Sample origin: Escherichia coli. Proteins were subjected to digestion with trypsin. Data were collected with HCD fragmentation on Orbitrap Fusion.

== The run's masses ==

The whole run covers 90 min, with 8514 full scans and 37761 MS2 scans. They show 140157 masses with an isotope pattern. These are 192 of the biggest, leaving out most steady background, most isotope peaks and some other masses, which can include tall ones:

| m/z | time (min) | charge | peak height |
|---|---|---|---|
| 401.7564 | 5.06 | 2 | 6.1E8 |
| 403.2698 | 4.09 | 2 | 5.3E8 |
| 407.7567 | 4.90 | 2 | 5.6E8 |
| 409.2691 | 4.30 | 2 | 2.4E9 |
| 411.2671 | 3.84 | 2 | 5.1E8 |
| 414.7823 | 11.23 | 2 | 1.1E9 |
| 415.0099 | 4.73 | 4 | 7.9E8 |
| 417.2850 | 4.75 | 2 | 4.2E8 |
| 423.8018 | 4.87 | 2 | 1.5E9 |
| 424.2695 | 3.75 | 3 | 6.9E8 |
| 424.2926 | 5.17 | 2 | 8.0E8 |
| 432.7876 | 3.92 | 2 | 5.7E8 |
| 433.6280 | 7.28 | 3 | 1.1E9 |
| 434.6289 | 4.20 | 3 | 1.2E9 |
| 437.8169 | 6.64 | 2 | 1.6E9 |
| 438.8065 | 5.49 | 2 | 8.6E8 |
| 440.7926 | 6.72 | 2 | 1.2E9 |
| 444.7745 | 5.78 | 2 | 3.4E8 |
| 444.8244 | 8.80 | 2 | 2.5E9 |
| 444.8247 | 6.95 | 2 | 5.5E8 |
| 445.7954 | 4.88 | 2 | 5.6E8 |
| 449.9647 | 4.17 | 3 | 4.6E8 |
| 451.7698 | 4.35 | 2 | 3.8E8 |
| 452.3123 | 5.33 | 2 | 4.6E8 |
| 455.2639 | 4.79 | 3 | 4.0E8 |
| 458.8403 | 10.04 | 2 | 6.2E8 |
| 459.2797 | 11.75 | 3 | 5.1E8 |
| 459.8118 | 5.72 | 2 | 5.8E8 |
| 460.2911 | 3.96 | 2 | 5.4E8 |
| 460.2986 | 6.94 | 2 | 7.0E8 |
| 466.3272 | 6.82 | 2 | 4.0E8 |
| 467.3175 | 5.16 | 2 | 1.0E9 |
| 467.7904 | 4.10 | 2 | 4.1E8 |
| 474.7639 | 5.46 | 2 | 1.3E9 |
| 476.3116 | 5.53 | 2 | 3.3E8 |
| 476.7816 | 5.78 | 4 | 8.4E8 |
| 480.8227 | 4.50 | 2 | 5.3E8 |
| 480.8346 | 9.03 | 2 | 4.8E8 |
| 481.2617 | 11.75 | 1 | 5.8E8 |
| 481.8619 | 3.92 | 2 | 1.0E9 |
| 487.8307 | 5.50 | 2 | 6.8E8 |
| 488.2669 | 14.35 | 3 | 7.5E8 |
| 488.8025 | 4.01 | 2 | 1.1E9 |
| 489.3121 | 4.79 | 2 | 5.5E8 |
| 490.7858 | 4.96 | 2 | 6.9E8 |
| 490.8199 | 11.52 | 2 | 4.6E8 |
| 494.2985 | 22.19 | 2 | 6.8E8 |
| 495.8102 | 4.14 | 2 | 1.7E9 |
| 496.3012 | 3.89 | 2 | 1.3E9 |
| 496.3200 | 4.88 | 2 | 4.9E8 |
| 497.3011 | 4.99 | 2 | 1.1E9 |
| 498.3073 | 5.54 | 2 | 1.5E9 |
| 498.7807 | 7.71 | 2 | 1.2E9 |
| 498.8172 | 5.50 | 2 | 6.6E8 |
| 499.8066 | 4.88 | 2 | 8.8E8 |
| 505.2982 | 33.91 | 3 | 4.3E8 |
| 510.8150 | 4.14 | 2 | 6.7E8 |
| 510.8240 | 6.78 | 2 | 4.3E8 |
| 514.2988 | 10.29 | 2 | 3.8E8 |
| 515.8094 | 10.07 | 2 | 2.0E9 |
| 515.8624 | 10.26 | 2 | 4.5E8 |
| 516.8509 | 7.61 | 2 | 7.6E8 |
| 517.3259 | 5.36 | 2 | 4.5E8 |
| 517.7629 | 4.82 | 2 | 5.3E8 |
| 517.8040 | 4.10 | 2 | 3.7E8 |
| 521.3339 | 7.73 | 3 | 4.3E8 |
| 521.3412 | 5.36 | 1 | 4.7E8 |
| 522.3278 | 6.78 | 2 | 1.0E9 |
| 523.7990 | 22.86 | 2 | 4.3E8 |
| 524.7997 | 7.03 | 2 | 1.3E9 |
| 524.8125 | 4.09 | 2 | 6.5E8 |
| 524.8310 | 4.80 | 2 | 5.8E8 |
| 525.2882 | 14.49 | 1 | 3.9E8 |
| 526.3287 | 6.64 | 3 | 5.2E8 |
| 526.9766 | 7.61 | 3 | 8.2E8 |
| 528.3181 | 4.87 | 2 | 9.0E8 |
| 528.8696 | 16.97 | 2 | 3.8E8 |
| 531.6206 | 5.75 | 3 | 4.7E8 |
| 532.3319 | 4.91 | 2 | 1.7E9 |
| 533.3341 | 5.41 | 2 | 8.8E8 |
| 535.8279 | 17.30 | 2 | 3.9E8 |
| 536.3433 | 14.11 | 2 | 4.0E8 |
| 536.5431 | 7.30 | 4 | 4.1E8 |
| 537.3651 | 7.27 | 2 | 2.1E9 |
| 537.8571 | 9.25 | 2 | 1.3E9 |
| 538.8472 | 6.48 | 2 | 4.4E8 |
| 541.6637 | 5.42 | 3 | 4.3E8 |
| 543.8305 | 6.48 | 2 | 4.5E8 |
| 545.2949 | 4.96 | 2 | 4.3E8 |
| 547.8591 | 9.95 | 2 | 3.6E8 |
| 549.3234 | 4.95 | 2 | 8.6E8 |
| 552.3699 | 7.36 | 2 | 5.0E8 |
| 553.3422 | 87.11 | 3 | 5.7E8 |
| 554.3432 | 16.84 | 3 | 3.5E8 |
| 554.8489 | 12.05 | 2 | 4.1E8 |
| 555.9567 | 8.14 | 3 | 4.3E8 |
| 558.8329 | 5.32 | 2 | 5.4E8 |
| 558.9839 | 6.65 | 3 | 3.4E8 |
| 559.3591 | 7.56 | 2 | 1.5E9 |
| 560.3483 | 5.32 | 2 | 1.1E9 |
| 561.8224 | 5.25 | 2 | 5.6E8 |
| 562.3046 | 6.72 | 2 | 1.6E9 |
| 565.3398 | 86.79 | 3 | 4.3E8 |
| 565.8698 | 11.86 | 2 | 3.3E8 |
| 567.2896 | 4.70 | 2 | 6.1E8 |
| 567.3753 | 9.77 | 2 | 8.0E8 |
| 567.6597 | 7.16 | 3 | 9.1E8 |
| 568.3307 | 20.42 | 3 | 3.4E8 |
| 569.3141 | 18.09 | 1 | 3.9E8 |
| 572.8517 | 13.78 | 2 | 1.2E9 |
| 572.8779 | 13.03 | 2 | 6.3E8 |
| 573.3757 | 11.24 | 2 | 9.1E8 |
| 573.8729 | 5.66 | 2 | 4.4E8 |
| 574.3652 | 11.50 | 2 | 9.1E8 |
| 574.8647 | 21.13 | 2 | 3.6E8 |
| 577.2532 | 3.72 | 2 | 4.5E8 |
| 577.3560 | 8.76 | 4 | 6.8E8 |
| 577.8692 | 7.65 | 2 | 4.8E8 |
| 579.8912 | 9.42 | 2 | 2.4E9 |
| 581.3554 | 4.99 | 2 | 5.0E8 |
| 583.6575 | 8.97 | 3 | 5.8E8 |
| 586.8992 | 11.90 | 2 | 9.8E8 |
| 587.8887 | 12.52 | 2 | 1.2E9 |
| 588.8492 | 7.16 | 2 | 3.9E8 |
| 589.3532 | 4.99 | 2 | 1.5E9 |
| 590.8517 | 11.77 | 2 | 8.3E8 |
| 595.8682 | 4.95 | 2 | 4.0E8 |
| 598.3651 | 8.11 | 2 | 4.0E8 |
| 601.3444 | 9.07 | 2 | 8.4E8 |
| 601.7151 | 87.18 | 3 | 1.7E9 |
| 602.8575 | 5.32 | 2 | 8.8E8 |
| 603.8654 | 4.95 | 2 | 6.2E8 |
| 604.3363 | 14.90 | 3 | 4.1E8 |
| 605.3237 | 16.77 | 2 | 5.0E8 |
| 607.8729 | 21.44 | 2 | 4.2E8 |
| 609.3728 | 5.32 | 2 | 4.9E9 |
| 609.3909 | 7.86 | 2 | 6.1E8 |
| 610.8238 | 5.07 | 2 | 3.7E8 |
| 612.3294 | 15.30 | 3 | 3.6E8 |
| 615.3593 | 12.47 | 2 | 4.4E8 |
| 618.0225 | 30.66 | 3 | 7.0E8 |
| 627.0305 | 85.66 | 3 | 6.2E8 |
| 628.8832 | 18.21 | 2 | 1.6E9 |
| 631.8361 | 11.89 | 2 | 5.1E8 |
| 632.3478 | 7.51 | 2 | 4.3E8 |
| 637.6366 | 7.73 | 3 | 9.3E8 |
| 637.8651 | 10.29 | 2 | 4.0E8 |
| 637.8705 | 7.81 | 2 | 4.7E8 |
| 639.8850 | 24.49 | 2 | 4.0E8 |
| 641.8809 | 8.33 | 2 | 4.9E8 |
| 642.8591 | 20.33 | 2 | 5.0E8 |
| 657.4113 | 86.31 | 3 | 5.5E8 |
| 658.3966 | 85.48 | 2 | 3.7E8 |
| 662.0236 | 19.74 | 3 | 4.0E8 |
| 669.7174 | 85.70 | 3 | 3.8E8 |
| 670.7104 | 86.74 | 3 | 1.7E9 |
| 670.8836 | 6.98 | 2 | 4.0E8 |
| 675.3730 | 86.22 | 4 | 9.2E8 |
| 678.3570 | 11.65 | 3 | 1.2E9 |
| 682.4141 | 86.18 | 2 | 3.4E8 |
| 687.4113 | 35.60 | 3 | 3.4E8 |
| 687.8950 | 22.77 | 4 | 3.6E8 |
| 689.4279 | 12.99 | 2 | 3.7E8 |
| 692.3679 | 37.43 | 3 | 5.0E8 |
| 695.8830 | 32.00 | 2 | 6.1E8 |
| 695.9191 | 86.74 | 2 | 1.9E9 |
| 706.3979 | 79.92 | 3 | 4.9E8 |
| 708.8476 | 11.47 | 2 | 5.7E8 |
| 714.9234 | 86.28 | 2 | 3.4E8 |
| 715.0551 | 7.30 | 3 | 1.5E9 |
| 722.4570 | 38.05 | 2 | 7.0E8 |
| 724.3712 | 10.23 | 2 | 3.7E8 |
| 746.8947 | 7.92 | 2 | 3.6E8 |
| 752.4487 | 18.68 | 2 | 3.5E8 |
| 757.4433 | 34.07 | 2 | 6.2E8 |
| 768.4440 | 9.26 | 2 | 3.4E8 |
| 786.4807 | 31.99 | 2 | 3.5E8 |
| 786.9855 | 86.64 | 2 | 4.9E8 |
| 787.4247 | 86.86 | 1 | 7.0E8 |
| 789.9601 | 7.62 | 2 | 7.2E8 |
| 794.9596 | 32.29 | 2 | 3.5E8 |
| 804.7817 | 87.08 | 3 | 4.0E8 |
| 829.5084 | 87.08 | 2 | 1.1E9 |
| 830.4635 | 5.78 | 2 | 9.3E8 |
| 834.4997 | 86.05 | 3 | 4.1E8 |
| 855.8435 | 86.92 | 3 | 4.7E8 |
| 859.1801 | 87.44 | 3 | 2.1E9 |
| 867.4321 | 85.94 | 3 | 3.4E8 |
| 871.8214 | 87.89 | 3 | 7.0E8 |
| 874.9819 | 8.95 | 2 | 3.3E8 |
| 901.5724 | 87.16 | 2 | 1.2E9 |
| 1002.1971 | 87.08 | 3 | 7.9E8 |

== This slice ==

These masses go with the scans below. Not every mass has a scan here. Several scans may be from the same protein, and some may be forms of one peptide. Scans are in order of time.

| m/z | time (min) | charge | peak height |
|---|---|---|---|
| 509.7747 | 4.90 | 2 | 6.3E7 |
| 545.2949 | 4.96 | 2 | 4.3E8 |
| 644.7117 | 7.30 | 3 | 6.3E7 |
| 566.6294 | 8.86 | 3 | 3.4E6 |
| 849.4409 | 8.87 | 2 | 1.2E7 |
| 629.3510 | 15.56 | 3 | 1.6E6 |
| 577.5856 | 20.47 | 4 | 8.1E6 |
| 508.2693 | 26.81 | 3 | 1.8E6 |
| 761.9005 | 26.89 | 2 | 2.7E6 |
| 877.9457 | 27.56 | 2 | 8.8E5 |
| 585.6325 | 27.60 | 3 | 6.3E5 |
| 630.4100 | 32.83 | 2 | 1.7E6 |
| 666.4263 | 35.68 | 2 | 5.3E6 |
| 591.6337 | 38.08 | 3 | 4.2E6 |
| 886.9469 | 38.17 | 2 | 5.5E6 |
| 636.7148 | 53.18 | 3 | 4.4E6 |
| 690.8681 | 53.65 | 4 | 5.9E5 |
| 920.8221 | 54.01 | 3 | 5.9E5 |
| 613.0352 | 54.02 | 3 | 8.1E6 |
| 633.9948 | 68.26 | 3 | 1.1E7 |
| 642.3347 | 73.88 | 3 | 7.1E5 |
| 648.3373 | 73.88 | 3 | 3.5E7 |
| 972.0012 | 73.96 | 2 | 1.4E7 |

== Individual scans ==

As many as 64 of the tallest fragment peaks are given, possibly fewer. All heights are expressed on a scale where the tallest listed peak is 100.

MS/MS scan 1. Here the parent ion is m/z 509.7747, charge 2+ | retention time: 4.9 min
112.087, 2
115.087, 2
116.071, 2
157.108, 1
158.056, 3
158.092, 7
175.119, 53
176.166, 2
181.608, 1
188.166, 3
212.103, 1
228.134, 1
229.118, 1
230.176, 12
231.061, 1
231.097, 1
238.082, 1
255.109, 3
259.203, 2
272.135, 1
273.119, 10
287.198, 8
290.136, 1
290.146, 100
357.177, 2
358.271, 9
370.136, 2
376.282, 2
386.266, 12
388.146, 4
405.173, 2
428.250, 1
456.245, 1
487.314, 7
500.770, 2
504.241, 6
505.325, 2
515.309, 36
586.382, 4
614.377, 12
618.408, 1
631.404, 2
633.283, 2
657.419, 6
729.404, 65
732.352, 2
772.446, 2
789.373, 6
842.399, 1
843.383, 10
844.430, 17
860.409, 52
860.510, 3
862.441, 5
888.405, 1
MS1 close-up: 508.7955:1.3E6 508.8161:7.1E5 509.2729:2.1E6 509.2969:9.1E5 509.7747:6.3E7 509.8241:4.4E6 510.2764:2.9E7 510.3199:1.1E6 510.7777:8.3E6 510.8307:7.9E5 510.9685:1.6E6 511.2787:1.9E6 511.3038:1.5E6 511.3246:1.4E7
Assignment: (+229.16)-GVEVDDR
Match probability: 0.99
Protein: Dihydrolipoyl dehydrogenase (lpdA, P0A9P2)
Interpreted peaks:
y1	175.12
y2	290.15
y3	405.17
y4	504.24
y5	633.28
y6	732.35
b4	614.38
b5	729.40
b6	844.43
y1-H2O	157.11
y1-NH3	158.09
y2-H2O	272.14
y2-NH3	273.12
y3-NH3	388.15
p-H2O++	500.77
int VE	229.12
int DD	231.06
Imm-R-NH3	112.09

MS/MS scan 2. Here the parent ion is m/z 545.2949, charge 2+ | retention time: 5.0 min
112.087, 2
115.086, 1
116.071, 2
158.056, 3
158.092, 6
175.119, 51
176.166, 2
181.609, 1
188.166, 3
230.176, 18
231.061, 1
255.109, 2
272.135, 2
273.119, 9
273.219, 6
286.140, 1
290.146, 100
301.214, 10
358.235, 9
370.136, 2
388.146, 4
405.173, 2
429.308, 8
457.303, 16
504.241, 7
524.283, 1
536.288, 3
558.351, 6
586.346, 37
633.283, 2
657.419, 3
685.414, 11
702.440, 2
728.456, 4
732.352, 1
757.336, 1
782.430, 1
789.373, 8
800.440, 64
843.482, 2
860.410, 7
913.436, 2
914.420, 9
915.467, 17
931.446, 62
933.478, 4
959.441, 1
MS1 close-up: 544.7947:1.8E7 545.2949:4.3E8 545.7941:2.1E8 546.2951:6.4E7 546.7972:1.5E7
Relative to scan 1, the neutral mass is about 71.04 Da heavier. Shared peaks include that scan's y1, y2, y3, y4, y5 and y6. Moved by the same mass: that scan's b4 to 685.41 (b5 here), b5 to 800.44 (b6 here), b6 to 915.47 (b7 here).
Assignment: (+229.16)-AGVEVDDR
Match probability: 0.99
Protein: Dihydrolipoyl dehydrogenase (lpdA, P0A9P2)
Interpreted peaks:
y1	175.12
y2	290.15
y3	405.17
y4	504.24
y5	633.28
y6	732.35
y7	789.37
b4	586.35
b5	685.41
b6	800.44
b7	915.47
y1-NH3	158.09
y2-H2O	272.14
y2-NH3	273.12
y3-NH3	388.15
b6-H2O	782.43
p-H2O++	536.29
int DD	231.06
int GVE	286.14
Imm-R-NH3	112.09

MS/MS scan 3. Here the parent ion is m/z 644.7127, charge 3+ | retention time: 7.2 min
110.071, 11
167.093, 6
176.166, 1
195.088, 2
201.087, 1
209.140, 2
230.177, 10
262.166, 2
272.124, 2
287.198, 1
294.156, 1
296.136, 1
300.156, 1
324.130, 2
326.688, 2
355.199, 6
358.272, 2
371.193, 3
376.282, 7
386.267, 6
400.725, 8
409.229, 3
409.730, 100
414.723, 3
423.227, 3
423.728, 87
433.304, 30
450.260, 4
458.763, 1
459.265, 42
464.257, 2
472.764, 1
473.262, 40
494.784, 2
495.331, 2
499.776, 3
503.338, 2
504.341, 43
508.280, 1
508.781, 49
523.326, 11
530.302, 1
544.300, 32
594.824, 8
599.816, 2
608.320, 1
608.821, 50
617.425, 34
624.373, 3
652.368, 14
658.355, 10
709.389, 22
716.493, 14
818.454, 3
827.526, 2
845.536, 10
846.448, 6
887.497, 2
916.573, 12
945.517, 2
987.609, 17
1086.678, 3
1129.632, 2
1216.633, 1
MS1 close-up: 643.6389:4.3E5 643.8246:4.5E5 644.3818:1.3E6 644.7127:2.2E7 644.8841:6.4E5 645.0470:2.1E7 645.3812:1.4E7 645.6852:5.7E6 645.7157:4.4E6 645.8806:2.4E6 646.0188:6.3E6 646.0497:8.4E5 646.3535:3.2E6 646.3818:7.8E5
Assignment: (+229.16)-GVHEGHVAAEVIAGK(+229.16)
Match probability: 0.99
Protein: Dihydrolipoyl dehydrogenase (lpdA, P0A9P2)
Interpreted peaks:
y1	376.28
y2	433.30
y3	504.34
y4	617.43
y5	716.49
y6	845.54
y7	916.57
y8	987.61
y9	1086.68
b1	287.20
b2	386.27
b3	523.33
b3++	262.17
b4	652.37
b4++	326.69
b5	709.39
b5++	355.20
b6	846.45
b6++	423.73
b7	945.52
b7++	473.26
b8++	508.78
b9++	544.30
b10	1216.63
b10++	608.82
b11++	658.36
y6-H2O	827.53
b6-H2O++	414.72
b7-H2O++	464.26
b8-H2O++	499.78
b10-H2O++	599.82
a2	358.27
a3	495.33
a4	624.37
a6	818.45
int GH-CO	167.09
int GH	195.09
int AE	201.09
int AAE	272.12
int GHV	294.16
int AEV	300.16
int HEG	324.13
int VAAE	371.19
Imm-H	110.07

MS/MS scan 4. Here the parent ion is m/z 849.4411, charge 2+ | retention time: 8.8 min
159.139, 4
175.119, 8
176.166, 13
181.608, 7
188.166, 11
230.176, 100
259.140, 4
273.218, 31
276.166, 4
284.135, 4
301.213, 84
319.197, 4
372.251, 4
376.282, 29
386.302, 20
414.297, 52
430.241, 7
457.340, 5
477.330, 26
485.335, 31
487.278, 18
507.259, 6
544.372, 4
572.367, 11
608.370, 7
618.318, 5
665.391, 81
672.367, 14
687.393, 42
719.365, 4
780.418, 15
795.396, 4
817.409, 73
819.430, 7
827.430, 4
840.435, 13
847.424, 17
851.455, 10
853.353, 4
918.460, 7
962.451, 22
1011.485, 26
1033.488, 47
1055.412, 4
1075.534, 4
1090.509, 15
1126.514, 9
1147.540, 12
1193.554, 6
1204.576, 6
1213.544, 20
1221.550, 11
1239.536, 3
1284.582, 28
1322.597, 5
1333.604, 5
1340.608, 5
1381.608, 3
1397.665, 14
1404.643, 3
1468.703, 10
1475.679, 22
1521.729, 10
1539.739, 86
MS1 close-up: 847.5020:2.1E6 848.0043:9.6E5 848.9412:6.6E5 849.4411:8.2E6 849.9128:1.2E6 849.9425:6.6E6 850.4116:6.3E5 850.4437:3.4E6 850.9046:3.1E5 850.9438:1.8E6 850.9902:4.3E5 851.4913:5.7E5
Assignment: (+229.16)-AIASDC(+57.02)ADGMTK(+229.16)
Match probability: 0.99
Protein: Dihydrolipoyl dehydrogenase (lpdA, P0A9P2)
Interpreted peaks:
y1	376.28
y2	477.33
y3	608.37
y4	665.39
y5	780.42
y6	851.46
y7	1011.49
y8	1126.51
y9	1213.54
y10	1284.58
y11	1397.67
b1	301.21
b2	414.30
b3	485.34
b4	572.37
b5	687.39
b6	847.42
b7	918.46
b8	1033.49
b9	1090.51
b10	1221.55
b11	1322.60
a1	273.22
a2	386.30
a3	457.34
a4	544.37
a6	819.43
a10	1193.55
p-H2O++	840.44
Probable second peptide in the scan: (+229.16)-AADMTGADIEAM(+15.99)TR/2 at m/z 849.41, with y1 175.12, y2 276.17, b3 487.28, b4 618.32, b5 719.37, b8 962.45, b9 1075.53, b10 1204.58

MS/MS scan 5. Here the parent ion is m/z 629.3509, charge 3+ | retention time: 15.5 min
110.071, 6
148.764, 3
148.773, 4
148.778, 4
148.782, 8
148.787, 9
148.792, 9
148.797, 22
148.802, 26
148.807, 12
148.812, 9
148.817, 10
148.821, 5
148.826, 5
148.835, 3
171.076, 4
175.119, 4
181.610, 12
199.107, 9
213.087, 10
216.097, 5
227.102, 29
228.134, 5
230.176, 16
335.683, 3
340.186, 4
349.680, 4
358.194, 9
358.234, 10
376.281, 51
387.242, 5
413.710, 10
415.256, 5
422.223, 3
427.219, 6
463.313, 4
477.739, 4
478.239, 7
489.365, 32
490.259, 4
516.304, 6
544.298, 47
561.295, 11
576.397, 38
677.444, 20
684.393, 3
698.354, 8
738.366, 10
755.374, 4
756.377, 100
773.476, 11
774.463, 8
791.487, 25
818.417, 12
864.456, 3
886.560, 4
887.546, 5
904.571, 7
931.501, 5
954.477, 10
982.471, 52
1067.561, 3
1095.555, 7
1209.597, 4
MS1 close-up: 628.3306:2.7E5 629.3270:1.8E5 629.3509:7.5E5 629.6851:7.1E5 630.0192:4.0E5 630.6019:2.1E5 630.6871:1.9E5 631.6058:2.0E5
Assignment: (+229.16)-QGEPDPELNTSLK(+229.16)
Match probability: 0.99
Protein: Probable transcriptional regulatory protein YeeN (yeeN, Q8X8V5)
Interpreted peaks:
y1	376.28
y2	489.37
y3	576.40
y4	677.44
y5	791.49
y6	904.57
b1	358.23
b2	415.26
b3	544.30
b5	756.38
b7	982.47
b8	1095.56
b9	1209.60
y5-H2O	773.48
y5-NH3	774.46
y5-H2O++	387.24
y6-H2O	886.56
y6-NH3	887.55
b5-H2O	738.37
a3	516.30
int EP-CO	199.11
int PD	213.09
int NT	216.10
int EP	227.10
int LN	228.13
Probable second peptide in the scan: (+229.16)-EMAHQQIGMEVLNR/3 at m/z 629.00, with y1 175.12, b2 490.26, b3 561.30, b4 698.35, b6 954.48, b7 1067.56

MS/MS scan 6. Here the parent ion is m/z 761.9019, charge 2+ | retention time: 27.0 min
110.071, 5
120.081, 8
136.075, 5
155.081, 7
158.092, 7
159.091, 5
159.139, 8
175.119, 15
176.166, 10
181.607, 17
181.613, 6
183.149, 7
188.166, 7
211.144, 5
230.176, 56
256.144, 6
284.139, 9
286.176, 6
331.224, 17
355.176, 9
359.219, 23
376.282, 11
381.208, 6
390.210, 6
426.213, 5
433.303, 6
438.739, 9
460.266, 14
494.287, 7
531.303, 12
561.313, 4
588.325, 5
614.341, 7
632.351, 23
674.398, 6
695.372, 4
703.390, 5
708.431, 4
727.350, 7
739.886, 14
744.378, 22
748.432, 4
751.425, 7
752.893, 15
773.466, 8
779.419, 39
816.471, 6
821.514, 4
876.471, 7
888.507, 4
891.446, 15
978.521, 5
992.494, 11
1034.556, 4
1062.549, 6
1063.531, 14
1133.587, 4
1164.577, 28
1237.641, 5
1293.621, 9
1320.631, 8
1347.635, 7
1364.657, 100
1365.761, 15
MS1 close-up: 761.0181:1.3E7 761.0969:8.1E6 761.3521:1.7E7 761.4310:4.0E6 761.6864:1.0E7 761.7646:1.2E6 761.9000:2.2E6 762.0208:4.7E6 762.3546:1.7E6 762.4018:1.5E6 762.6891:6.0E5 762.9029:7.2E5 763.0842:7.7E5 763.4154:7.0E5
Assignment: (+229.16)-ETATFPWAASGR
Match probability: 0.99
Protein: Dihydrolipoyl dehydrogenase (lpdA, P0A9P2)
Interpreted peaks:
y1	175.12
y4	390.21
y7	744.38
y8	891.45
y9	992.49
y10	1063.53
y11	1164.58
b1	359.22
b2	460.27
b3	531.30
b4	632.35
b5	779.42
b6	876.47
b7	1062.55
b8	1133.59
y1-NH3	158.09
y7-NH3	727.35
b4-H2O	614.34
a1	331.22
a5	751.43
a7	1034.56
p-H2O++	752.89
int PW-CO	256.14
int PW	284.14
int PWA	355.18
int PWAA	426.21
Imm-F	120.08
Imm-W	159.09

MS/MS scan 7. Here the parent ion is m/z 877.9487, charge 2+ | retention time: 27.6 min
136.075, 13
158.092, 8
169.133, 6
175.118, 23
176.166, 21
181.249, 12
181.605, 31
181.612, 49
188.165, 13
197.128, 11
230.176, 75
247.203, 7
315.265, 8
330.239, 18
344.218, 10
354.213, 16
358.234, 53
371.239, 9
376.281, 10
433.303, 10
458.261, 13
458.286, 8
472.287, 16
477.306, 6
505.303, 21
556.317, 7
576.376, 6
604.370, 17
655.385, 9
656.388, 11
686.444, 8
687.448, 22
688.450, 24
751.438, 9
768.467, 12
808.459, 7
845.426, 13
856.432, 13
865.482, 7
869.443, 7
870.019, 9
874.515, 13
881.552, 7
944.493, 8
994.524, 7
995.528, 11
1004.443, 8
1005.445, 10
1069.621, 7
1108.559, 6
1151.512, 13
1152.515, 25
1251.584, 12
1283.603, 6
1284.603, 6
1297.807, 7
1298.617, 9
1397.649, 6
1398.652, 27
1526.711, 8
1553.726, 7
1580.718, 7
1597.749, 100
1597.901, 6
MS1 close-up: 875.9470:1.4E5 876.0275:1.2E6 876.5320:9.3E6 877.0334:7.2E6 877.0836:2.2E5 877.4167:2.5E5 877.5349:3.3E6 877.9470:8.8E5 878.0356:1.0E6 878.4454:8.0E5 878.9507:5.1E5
Assignment: (+229.16)-QFVFGGEC(+57.02)ETPVR
Match probability: 0.99
Protein: Fructokinase (mak, P23917)
Interpreted peaks:
y1	175.12
y3	371.24
y4	472.29
y9	1004.44
y10	1151.51
y12	1397.65
b1	358.23
b2	505.30
b3	604.37
b4	751.44
b5	808.46
b6	865.48
b7	994.52
b9	1283.60
y1-NH3	158.09
y3-NH3	354.21
a1	330.24
a2	477.31
a3	576.38
p-NH3++	869.44
b9 iso1	1284.60

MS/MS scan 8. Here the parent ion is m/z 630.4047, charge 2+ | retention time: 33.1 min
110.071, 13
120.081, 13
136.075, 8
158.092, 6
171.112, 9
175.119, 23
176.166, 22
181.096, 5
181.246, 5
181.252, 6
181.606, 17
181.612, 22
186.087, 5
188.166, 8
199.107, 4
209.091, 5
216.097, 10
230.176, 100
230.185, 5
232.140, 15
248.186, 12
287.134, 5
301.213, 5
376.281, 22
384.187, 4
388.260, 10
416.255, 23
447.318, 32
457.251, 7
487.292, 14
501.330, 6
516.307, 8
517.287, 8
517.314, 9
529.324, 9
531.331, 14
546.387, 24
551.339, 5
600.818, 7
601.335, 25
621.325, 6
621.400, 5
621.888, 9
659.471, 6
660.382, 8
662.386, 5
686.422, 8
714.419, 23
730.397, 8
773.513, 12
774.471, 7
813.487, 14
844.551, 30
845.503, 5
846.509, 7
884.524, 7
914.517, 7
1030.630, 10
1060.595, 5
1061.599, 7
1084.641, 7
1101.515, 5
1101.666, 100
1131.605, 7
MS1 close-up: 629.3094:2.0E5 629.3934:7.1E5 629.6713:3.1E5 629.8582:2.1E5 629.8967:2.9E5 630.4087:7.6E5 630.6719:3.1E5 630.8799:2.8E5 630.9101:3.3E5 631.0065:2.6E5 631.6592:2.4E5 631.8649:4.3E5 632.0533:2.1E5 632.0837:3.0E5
Assignment: (+229.16)-WANIVAK(+229.16)
Match probability: 0.99
Protein: Probable transcriptional regulatory protein YeeN (yeeN, Q8X8V5)
Interpreted peaks:
y1	376.28
y2	447.32
y3	546.39
y4	659.47
y5	773.51
y6	844.55
b1	416.26
b2	487.29
b3	601.34
b4	714.42
b5	813.49
b6	884.52
a1	388.26
a4	686.42
p-H2O++	621.40
p-NH3++	621.89

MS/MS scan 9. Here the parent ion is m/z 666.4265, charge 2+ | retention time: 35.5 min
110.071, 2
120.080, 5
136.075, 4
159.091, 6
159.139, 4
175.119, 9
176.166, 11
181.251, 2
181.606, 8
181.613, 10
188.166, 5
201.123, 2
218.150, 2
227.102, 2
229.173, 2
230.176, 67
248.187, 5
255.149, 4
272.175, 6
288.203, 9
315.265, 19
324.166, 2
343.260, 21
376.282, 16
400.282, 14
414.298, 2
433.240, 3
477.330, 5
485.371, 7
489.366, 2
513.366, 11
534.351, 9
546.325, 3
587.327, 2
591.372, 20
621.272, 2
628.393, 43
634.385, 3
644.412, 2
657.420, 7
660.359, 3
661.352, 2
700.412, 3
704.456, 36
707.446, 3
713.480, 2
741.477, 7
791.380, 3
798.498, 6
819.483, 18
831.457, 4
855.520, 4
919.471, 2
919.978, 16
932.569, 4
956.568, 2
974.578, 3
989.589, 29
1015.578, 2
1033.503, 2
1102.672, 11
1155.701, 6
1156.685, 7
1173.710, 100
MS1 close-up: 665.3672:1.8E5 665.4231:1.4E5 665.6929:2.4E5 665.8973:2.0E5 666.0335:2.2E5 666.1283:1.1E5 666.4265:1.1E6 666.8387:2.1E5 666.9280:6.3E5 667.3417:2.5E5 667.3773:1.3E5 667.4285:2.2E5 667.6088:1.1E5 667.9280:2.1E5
Assignment: (+229.16)-IGIDLGGTK(+229.16)
Match probability: 0.99
Protein: Fructokinase (mak, P23917)
Interpreted peaks:
y1	376.28
y2	477.33
y3	534.35
y4	591.37
y5	704.46
y6	819.48
y7	932.57
y8	989.59
b1	343.26
b2	400.28
b3	513.37
b4	628.39
b5	741.48
b6	798.50
b7	855.52
b8	956.57
a1	315.27
a3	485.37
a5	713.48
p-H2O++	657.42

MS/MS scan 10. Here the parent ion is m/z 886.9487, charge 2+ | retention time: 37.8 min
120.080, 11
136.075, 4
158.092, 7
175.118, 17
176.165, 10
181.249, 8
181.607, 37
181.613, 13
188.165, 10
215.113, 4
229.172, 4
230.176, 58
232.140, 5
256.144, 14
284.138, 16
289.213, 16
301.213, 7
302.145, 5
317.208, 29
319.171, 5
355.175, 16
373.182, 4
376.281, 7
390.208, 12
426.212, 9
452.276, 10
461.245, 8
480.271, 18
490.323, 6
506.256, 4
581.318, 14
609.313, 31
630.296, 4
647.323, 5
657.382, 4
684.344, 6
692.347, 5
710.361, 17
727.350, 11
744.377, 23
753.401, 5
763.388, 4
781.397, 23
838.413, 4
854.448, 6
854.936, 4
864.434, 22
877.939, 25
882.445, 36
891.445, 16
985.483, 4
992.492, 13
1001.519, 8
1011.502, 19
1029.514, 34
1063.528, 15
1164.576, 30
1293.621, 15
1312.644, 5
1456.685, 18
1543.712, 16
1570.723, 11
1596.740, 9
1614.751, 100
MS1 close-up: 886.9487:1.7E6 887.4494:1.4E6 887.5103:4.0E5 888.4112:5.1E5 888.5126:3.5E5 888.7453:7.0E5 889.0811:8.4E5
Against scan 6, this peptide measures about 250.09 Da heavier. Recurring here: scan 6's y1, y4, y7, y8, y9, y10 and y11. Shifted by that mass: scan 6's b1 to 609.31 (b3 here), b2 to 710.36 (b4 here), b3 to 781.40 (b5 here), b4 to 882.45 (b6 here), b5 to 1029.51 (b7 here).
Assignment: (+229.16)-SYETATFPWAASGR
Match probability: 0.99
Protein: Dihydrolipoyl dehydrogenase (lpdA, P0A9P2)
Interpreted peaks:
y1	175.12
y2	232.14
y3	319.17
y4	390.21
y5	461.25
y6	647.32
y7	744.38
y8	891.45
y9	992.49
y10	1063.53
y11	1164.58
y12	1293.62
y13	1456.69
b2	480.27
b3	609.31
b4	710.36
b5	781.40
b6	882.45
b7	1029.51
b9	1312.64
y1-NH3	158.09
y2-NH3	215.11
y3-NH3	302.15
y4-NH3	373.18
y6-NH3	630.30
y7-NH3	727.35
b4-H2O	692.35
b5-H2O	763.39
b6-H2O	864.43
b7-H2O	1011.50
a3	581.32
a5	753.40
a6	854.45
a7	1001.52
p-H2O++	877.94
int PW-CO	256.14
int PW	284.14
int PWA	355.18
int PWAA	426.21
Imm-F	120.08
Imm-Y	136.08

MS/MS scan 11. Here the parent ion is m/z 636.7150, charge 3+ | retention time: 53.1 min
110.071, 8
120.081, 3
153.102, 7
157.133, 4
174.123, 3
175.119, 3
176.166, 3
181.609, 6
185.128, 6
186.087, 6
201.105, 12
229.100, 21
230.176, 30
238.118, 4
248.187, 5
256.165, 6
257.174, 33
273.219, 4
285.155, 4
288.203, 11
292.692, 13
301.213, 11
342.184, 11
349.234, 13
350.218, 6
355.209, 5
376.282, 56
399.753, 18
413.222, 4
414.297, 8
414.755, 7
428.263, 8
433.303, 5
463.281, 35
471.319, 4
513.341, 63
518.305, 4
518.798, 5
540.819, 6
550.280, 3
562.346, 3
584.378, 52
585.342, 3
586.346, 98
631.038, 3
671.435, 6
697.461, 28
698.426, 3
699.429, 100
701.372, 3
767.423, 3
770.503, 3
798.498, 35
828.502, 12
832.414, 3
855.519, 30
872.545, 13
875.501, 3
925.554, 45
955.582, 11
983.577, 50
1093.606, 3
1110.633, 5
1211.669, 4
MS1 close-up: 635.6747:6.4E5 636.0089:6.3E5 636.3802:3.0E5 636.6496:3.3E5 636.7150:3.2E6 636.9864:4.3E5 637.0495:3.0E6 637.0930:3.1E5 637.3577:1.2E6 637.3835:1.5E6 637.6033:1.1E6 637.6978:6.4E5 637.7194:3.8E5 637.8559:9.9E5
Assignment: (+229.16)-AIGDIVGQPMLAHK(+229.16)
Match probability: 0.99
Protein: Dihydrolipoyl dehydrogenase (lpdA, P0A9P2)
Interpreted peaks:
y1	376.28
y2	513.34
y2++	257.17
y3	584.38
y3++	292.69
y4	697.46
y4++	349.23
y5	828.50
y5++	414.76
y6	925.55
y6++	463.28
y8	1110.63
b1	301.21
b2	414.30
b3	471.32
b4	586.35
b5	699.43
b6	798.50
b7	855.52
b8	983.58
b10	1211.67
y7-NH3++	518.80
y8-NH3	1093.61
a1	273.22
a5	671.44
a6	770.50
a8	955.58
p-NH3+++	631.04
int LA-CO	157.13
int LA	185.13
int GQ	186.09
int PM-CO	201.11
int PM	229.10
int VGQ	285.16
int PML	342.18
int PMLA	413.22
Imm-H	110.07

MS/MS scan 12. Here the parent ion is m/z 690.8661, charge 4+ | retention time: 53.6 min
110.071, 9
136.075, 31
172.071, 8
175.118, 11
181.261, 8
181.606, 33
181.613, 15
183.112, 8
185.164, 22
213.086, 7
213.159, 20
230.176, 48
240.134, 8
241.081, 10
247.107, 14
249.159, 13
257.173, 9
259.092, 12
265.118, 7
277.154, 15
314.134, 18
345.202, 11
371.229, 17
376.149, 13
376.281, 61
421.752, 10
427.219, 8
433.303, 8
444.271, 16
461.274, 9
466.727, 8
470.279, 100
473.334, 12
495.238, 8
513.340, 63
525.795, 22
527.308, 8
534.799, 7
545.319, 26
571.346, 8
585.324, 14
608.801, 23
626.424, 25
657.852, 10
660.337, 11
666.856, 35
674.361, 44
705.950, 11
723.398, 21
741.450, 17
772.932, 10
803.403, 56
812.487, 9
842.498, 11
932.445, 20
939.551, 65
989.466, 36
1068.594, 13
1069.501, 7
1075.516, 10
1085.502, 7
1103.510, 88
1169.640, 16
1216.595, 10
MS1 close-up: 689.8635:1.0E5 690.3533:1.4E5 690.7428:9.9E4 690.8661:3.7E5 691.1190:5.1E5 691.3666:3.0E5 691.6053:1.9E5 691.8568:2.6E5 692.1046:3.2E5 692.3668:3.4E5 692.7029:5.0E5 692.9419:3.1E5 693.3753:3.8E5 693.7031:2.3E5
Assignment: (+229.16)-DVTEEEGNIVIYTEPTDLHK(+229.16)
Match probability: 0.99
Protein: Probable transcriptional regulatory protein YeeN (yeeN, Q8X8V5)
Interpreted peaks:
y1	376.28
y2	513.34
y2++	257.17
y3	626.42
y4	741.45
y4++	371.23
y5	842.50
y5++	421.75
y6	939.55
y6++	470.28
y7	1068.59
y7++	534.80
y8	1169.64
y8++	585.32
y9++	666.86
y10++	723.40
y11++	772.93
b1	345.20
b2	444.27
b3	545.32
b4	674.36
b5	803.40
b6	932.45
b7	989.47
b8	1103.51
b9	1216.60
y6-H2O++	461.27
y7-H2O++	525.80
y9-H2O++	657.85
b3-H2O	527.31
b8-H2O	1085.50
a8	1075.52
int GN	172.07
int IV-CO	185.16
int IV	213.16
int EE-H2O	241.08
int YT-H2O	247.11
int IY-CO	249.16
int EE	259.09
int YT	265.12
int IY	277.15
int PTD	314.13
int PTDL	427.22
Imm-H	110.07
Imm-Y	136.08

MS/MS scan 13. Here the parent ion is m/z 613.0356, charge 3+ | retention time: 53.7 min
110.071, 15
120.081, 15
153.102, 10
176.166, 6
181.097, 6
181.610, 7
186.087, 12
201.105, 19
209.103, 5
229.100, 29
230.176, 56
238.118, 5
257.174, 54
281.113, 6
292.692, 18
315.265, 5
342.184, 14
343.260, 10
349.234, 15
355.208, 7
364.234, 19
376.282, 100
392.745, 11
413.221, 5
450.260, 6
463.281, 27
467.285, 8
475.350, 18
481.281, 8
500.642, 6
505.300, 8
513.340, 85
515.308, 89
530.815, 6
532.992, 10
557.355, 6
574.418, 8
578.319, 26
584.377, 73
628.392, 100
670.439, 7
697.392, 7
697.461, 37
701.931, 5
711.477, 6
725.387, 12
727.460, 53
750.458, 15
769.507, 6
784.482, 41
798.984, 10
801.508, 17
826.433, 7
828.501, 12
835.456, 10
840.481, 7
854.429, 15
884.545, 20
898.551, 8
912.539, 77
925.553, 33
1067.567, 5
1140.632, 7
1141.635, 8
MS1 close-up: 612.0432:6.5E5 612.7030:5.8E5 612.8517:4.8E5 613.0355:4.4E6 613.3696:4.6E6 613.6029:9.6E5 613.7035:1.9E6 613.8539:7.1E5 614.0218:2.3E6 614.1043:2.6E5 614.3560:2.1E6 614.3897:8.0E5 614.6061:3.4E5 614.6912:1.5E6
Compared with scan 11, the neutral mass is about 71.04 Da lighter. The peaks in common include that scan's y2++, y3, y3++, y4, y4++, y5, y6 and y6++. Shifted by that mass: that scan's b2 to 343.26 (b1 here), b4 to 515.31 (b3 here), b5 to 628.39 (b4 here), b6 to 727.46 (b5 here), b7 to 784.48 (b6 here).
Assignment: (+229.16)-IGDIVGQPMLAHK(+229.16)
Match probability: 0.99
Protein: Dihydrolipoyl dehydrogenase (lpdA, P0A9P2)
Interpreted peaks:
y1	376.28
y2	513.34
y2++	257.17
y3	584.38
y3++	292.69
y4	697.46
y4++	349.23
y5	828.50
y6	925.55
y6++	463.28
b1	343.26
b3	515.31
b4	628.39
b5	727.46
b6	784.48
b7	912.54
b9	1140.63
a1	315.27
a7	884.55
int GQ	186.09
int PM-CO	201.11
int AH	209.10
int PM	229.10
Imm-H	110.07
b9 iso1	1141.64

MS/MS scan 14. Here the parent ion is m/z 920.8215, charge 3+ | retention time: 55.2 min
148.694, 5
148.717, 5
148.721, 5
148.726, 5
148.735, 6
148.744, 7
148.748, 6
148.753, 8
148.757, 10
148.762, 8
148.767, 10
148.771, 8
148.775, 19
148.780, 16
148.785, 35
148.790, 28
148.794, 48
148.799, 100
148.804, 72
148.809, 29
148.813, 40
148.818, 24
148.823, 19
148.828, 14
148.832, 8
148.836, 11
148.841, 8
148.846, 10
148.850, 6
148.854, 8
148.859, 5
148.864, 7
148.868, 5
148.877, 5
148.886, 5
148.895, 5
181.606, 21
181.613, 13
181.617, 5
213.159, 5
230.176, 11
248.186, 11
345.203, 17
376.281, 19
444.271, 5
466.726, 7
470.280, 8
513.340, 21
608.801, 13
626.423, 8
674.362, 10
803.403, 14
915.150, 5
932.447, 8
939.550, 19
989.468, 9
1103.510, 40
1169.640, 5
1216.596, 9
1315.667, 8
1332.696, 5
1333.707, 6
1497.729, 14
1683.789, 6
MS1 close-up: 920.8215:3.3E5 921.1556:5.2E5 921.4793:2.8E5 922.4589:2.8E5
Same neutral mass as scan 12, at another charge, but 2 min later. Shared peaks include that scan's b8, b9, y1, y2, y3, y6, y6++ and y8.
Assignment: (+229.16)-DVTEEEGNIVIYTEPTDLHK(+229.16)
Match probability: 0.99
Protein: Probable transcriptional regulatory protein YeeN (yeeN, Q8X8V5)
Interpreted peaks:
y1	376.28
y2	513.34
y3	626.42
y6	939.55
y6++	470.28
y8	1169.64
y9	1332.70
b1	345.20
b2	444.27
b4	674.36
b5	803.40
b6	932.45
b7	989.47
b8	1103.51
b9	1216.60
b10	1315.67
p-NH3+++	915.15
y9 iso1	1333.71

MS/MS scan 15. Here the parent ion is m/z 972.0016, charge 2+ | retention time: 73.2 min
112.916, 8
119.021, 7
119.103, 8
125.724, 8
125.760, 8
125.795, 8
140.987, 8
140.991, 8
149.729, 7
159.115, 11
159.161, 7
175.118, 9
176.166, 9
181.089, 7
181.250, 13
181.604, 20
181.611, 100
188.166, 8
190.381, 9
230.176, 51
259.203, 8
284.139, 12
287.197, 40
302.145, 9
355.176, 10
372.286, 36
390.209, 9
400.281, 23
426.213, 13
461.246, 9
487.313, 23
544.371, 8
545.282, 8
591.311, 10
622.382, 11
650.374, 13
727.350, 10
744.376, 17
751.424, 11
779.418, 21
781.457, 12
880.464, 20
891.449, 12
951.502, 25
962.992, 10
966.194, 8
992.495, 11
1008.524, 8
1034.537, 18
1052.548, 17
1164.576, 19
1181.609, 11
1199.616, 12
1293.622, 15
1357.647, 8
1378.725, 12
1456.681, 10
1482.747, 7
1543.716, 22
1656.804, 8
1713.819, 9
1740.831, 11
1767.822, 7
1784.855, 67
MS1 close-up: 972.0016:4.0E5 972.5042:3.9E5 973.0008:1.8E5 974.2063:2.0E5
Against scan 10, this peptide measures about 170.11 Da heavier. Recurring here: scan 10's y4, y5, y7, y8, y9, y11, y12 and y13. Shifted by that mass: that scan's b2 to 650.37 (b4 here), b3 to 779.42 (b5 here), b4 to 880.46 (b6 here), b5 to 951.50 (b7 here), b6 to 1052.55 (b8 here).
Assignment: (+229.16)-GISYETATFPWAASGR
Match probability: 0.99
Protein: Dihydrolipoyl dehydrogenase (lpdA, P0A9P2)
Interpreted peaks:
y1	175.12
y4	390.21
y5	461.25
y7	744.38
y8	891.45
y9	992.50
y11	1164.58
y12	1293.62
y13	1456.68
y14	1543.72
y15	1656.80
b2	400.28
b3	487.31
b4	650.37
b5	779.42
b6	880.46
b7	951.50
b8	1052.55
b9	1199.62
b11	1482.75
y3-NH3	302.15
y7-NH3	727.35
b8-H2O	1034.54
b9-H2O	1181.61
a2	372.29
a5	751.42
p-H2O++	962.99
int PW	284.14
int PWA	355.18
int PWAA	426.21

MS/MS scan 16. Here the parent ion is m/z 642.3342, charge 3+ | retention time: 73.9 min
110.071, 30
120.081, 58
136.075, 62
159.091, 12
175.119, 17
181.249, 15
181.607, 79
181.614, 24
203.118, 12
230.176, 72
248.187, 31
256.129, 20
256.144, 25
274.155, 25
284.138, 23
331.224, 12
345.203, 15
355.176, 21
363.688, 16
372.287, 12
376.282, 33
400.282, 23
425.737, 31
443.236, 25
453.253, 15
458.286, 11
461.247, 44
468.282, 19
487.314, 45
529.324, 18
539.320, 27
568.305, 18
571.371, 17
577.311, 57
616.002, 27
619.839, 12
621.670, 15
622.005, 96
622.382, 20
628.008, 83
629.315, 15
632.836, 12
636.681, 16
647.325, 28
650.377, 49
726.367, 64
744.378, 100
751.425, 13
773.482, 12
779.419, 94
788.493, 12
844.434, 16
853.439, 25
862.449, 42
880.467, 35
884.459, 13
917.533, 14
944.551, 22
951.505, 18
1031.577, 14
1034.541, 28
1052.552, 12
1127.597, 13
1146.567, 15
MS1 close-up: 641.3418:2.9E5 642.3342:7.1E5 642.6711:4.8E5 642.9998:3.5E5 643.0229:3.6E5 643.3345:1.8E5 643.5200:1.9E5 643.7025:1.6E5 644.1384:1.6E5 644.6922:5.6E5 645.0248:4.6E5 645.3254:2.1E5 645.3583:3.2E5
Against scan 15, this peptide measures about 18.01 Da lighter. The peaks in common include that scan's b2, b3, b4, b5, b6, b7, b8 and y1. Shifted by that mass: that scan's y5 to 443.24, y7 to 726.37, y11 to 1146.57.
Assignment: (+229.16)-GISYETATFPWAAS(-18.01)GR
Match probability: 0.85
Protein: Dihydrolipoyl dehydrogenase (lpdA, P0A9P2)
Interpreted peaks:
y1	175.12
y5	443.24
y6	629.32
y7	726.37
y7++	363.69
y11	1146.57
b2	400.28
b3	487.31
b4	650.38
b5	779.42
b6	880.47
b7	951.51
b8	1052.55
y3-NH3	284.14
y4-NH3	355.18
b6-H2O	862.45
b8-H2O	1034.54
a2	372.29
a4	622.38
a5	751.43
Imm-F	120.08
Imm-Y	136.08
Imm-W	159.09

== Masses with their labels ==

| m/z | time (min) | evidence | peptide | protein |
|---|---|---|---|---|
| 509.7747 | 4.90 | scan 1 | (+229.16)-GVEVDDR | lpdA |
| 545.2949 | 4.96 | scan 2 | (+229.16)-AGVEVDDR | lpdA |
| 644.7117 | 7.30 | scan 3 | (+229.16)-GVHEGHVAAEVIAGK(+229.16) | lpdA |
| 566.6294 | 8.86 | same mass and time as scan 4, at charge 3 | (+229.16)-AIASDC(+57.02)ADGMTK(+229.16) | lpdA |
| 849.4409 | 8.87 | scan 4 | (+229.16)-AIASDC(+57.02)ADGMTK(+229.16) | lpdA |
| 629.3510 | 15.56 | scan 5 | (+229.16)-QGEPDPELNTSLK(+229.16) | yeeN |
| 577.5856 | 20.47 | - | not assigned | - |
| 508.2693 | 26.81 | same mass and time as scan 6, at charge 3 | (+229.16)-ETATFPWAASGR | lpdA |
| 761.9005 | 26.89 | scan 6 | (+229.16)-ETATFPWAASGR | lpdA |
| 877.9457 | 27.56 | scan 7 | (+229.16)-QFVFGGEC(+57.02)ETPVR | mak |
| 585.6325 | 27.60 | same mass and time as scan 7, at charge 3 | (+229.16)-QFVFGGEC(+57.02)ETPVR | mak |
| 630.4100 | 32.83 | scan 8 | (+229.16)-WANIVAK(+229.16) | yeeN |
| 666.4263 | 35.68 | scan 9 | (+229.16)-IGIDLGGTK(+229.16) | mak |
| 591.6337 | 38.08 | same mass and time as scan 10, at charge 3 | (+229.16)-SYETATFPWAASGR | lpdA |
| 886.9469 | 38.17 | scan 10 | (+229.16)-SYETATFPWAASGR | lpdA |
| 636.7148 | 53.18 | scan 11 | (+229.16)-AIGDIVGQPMLAHK(+229.16) | lpdA |
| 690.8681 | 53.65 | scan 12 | (+229.16)-DVTEEEGNIVIYTEPTDLHK(+229.16) | yeeN |
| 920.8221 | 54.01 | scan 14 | (+229.16)-DVTEEEGNIVIYTEPTDLHK(+229.16) | yeeN |
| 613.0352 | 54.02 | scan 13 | (+229.16)-IGDIVGQPMLAHK(+229.16) | lpdA |
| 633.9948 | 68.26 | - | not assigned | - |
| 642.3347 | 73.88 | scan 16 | (+229.16)-GISYETATFPWAAS(-18.01)GR | lpdA |
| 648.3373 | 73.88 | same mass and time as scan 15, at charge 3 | (+229.16)-GISYETATFPWAASGR | lpdA |
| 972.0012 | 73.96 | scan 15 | (+229.16)-GISYETATFPWAASGR | lpdA |

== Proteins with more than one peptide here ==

- Scans 1, 2, 3, 4, 6, 10, 11, 13, 15 and 16: 9 peptides of Dihydrolipoyl dehydrogenase (lpdA, P0A9P2). These scans cover residues 285-292, 310-338 and 371-398 of its 474 residues.
- Scans 5, 8, 12 and 14: 3 peptides of Probable transcriptional regulatory protein YeeN (yeeN, Q8X8V5). These scans cover residues 5-11, 36-48 and 160-179 of its 238 residues.
- Scans 7 and 9: 2 peptides of Fructokinase (mak, P23917). These scans cover residues 3-11 and 270-282 of its 302 residues.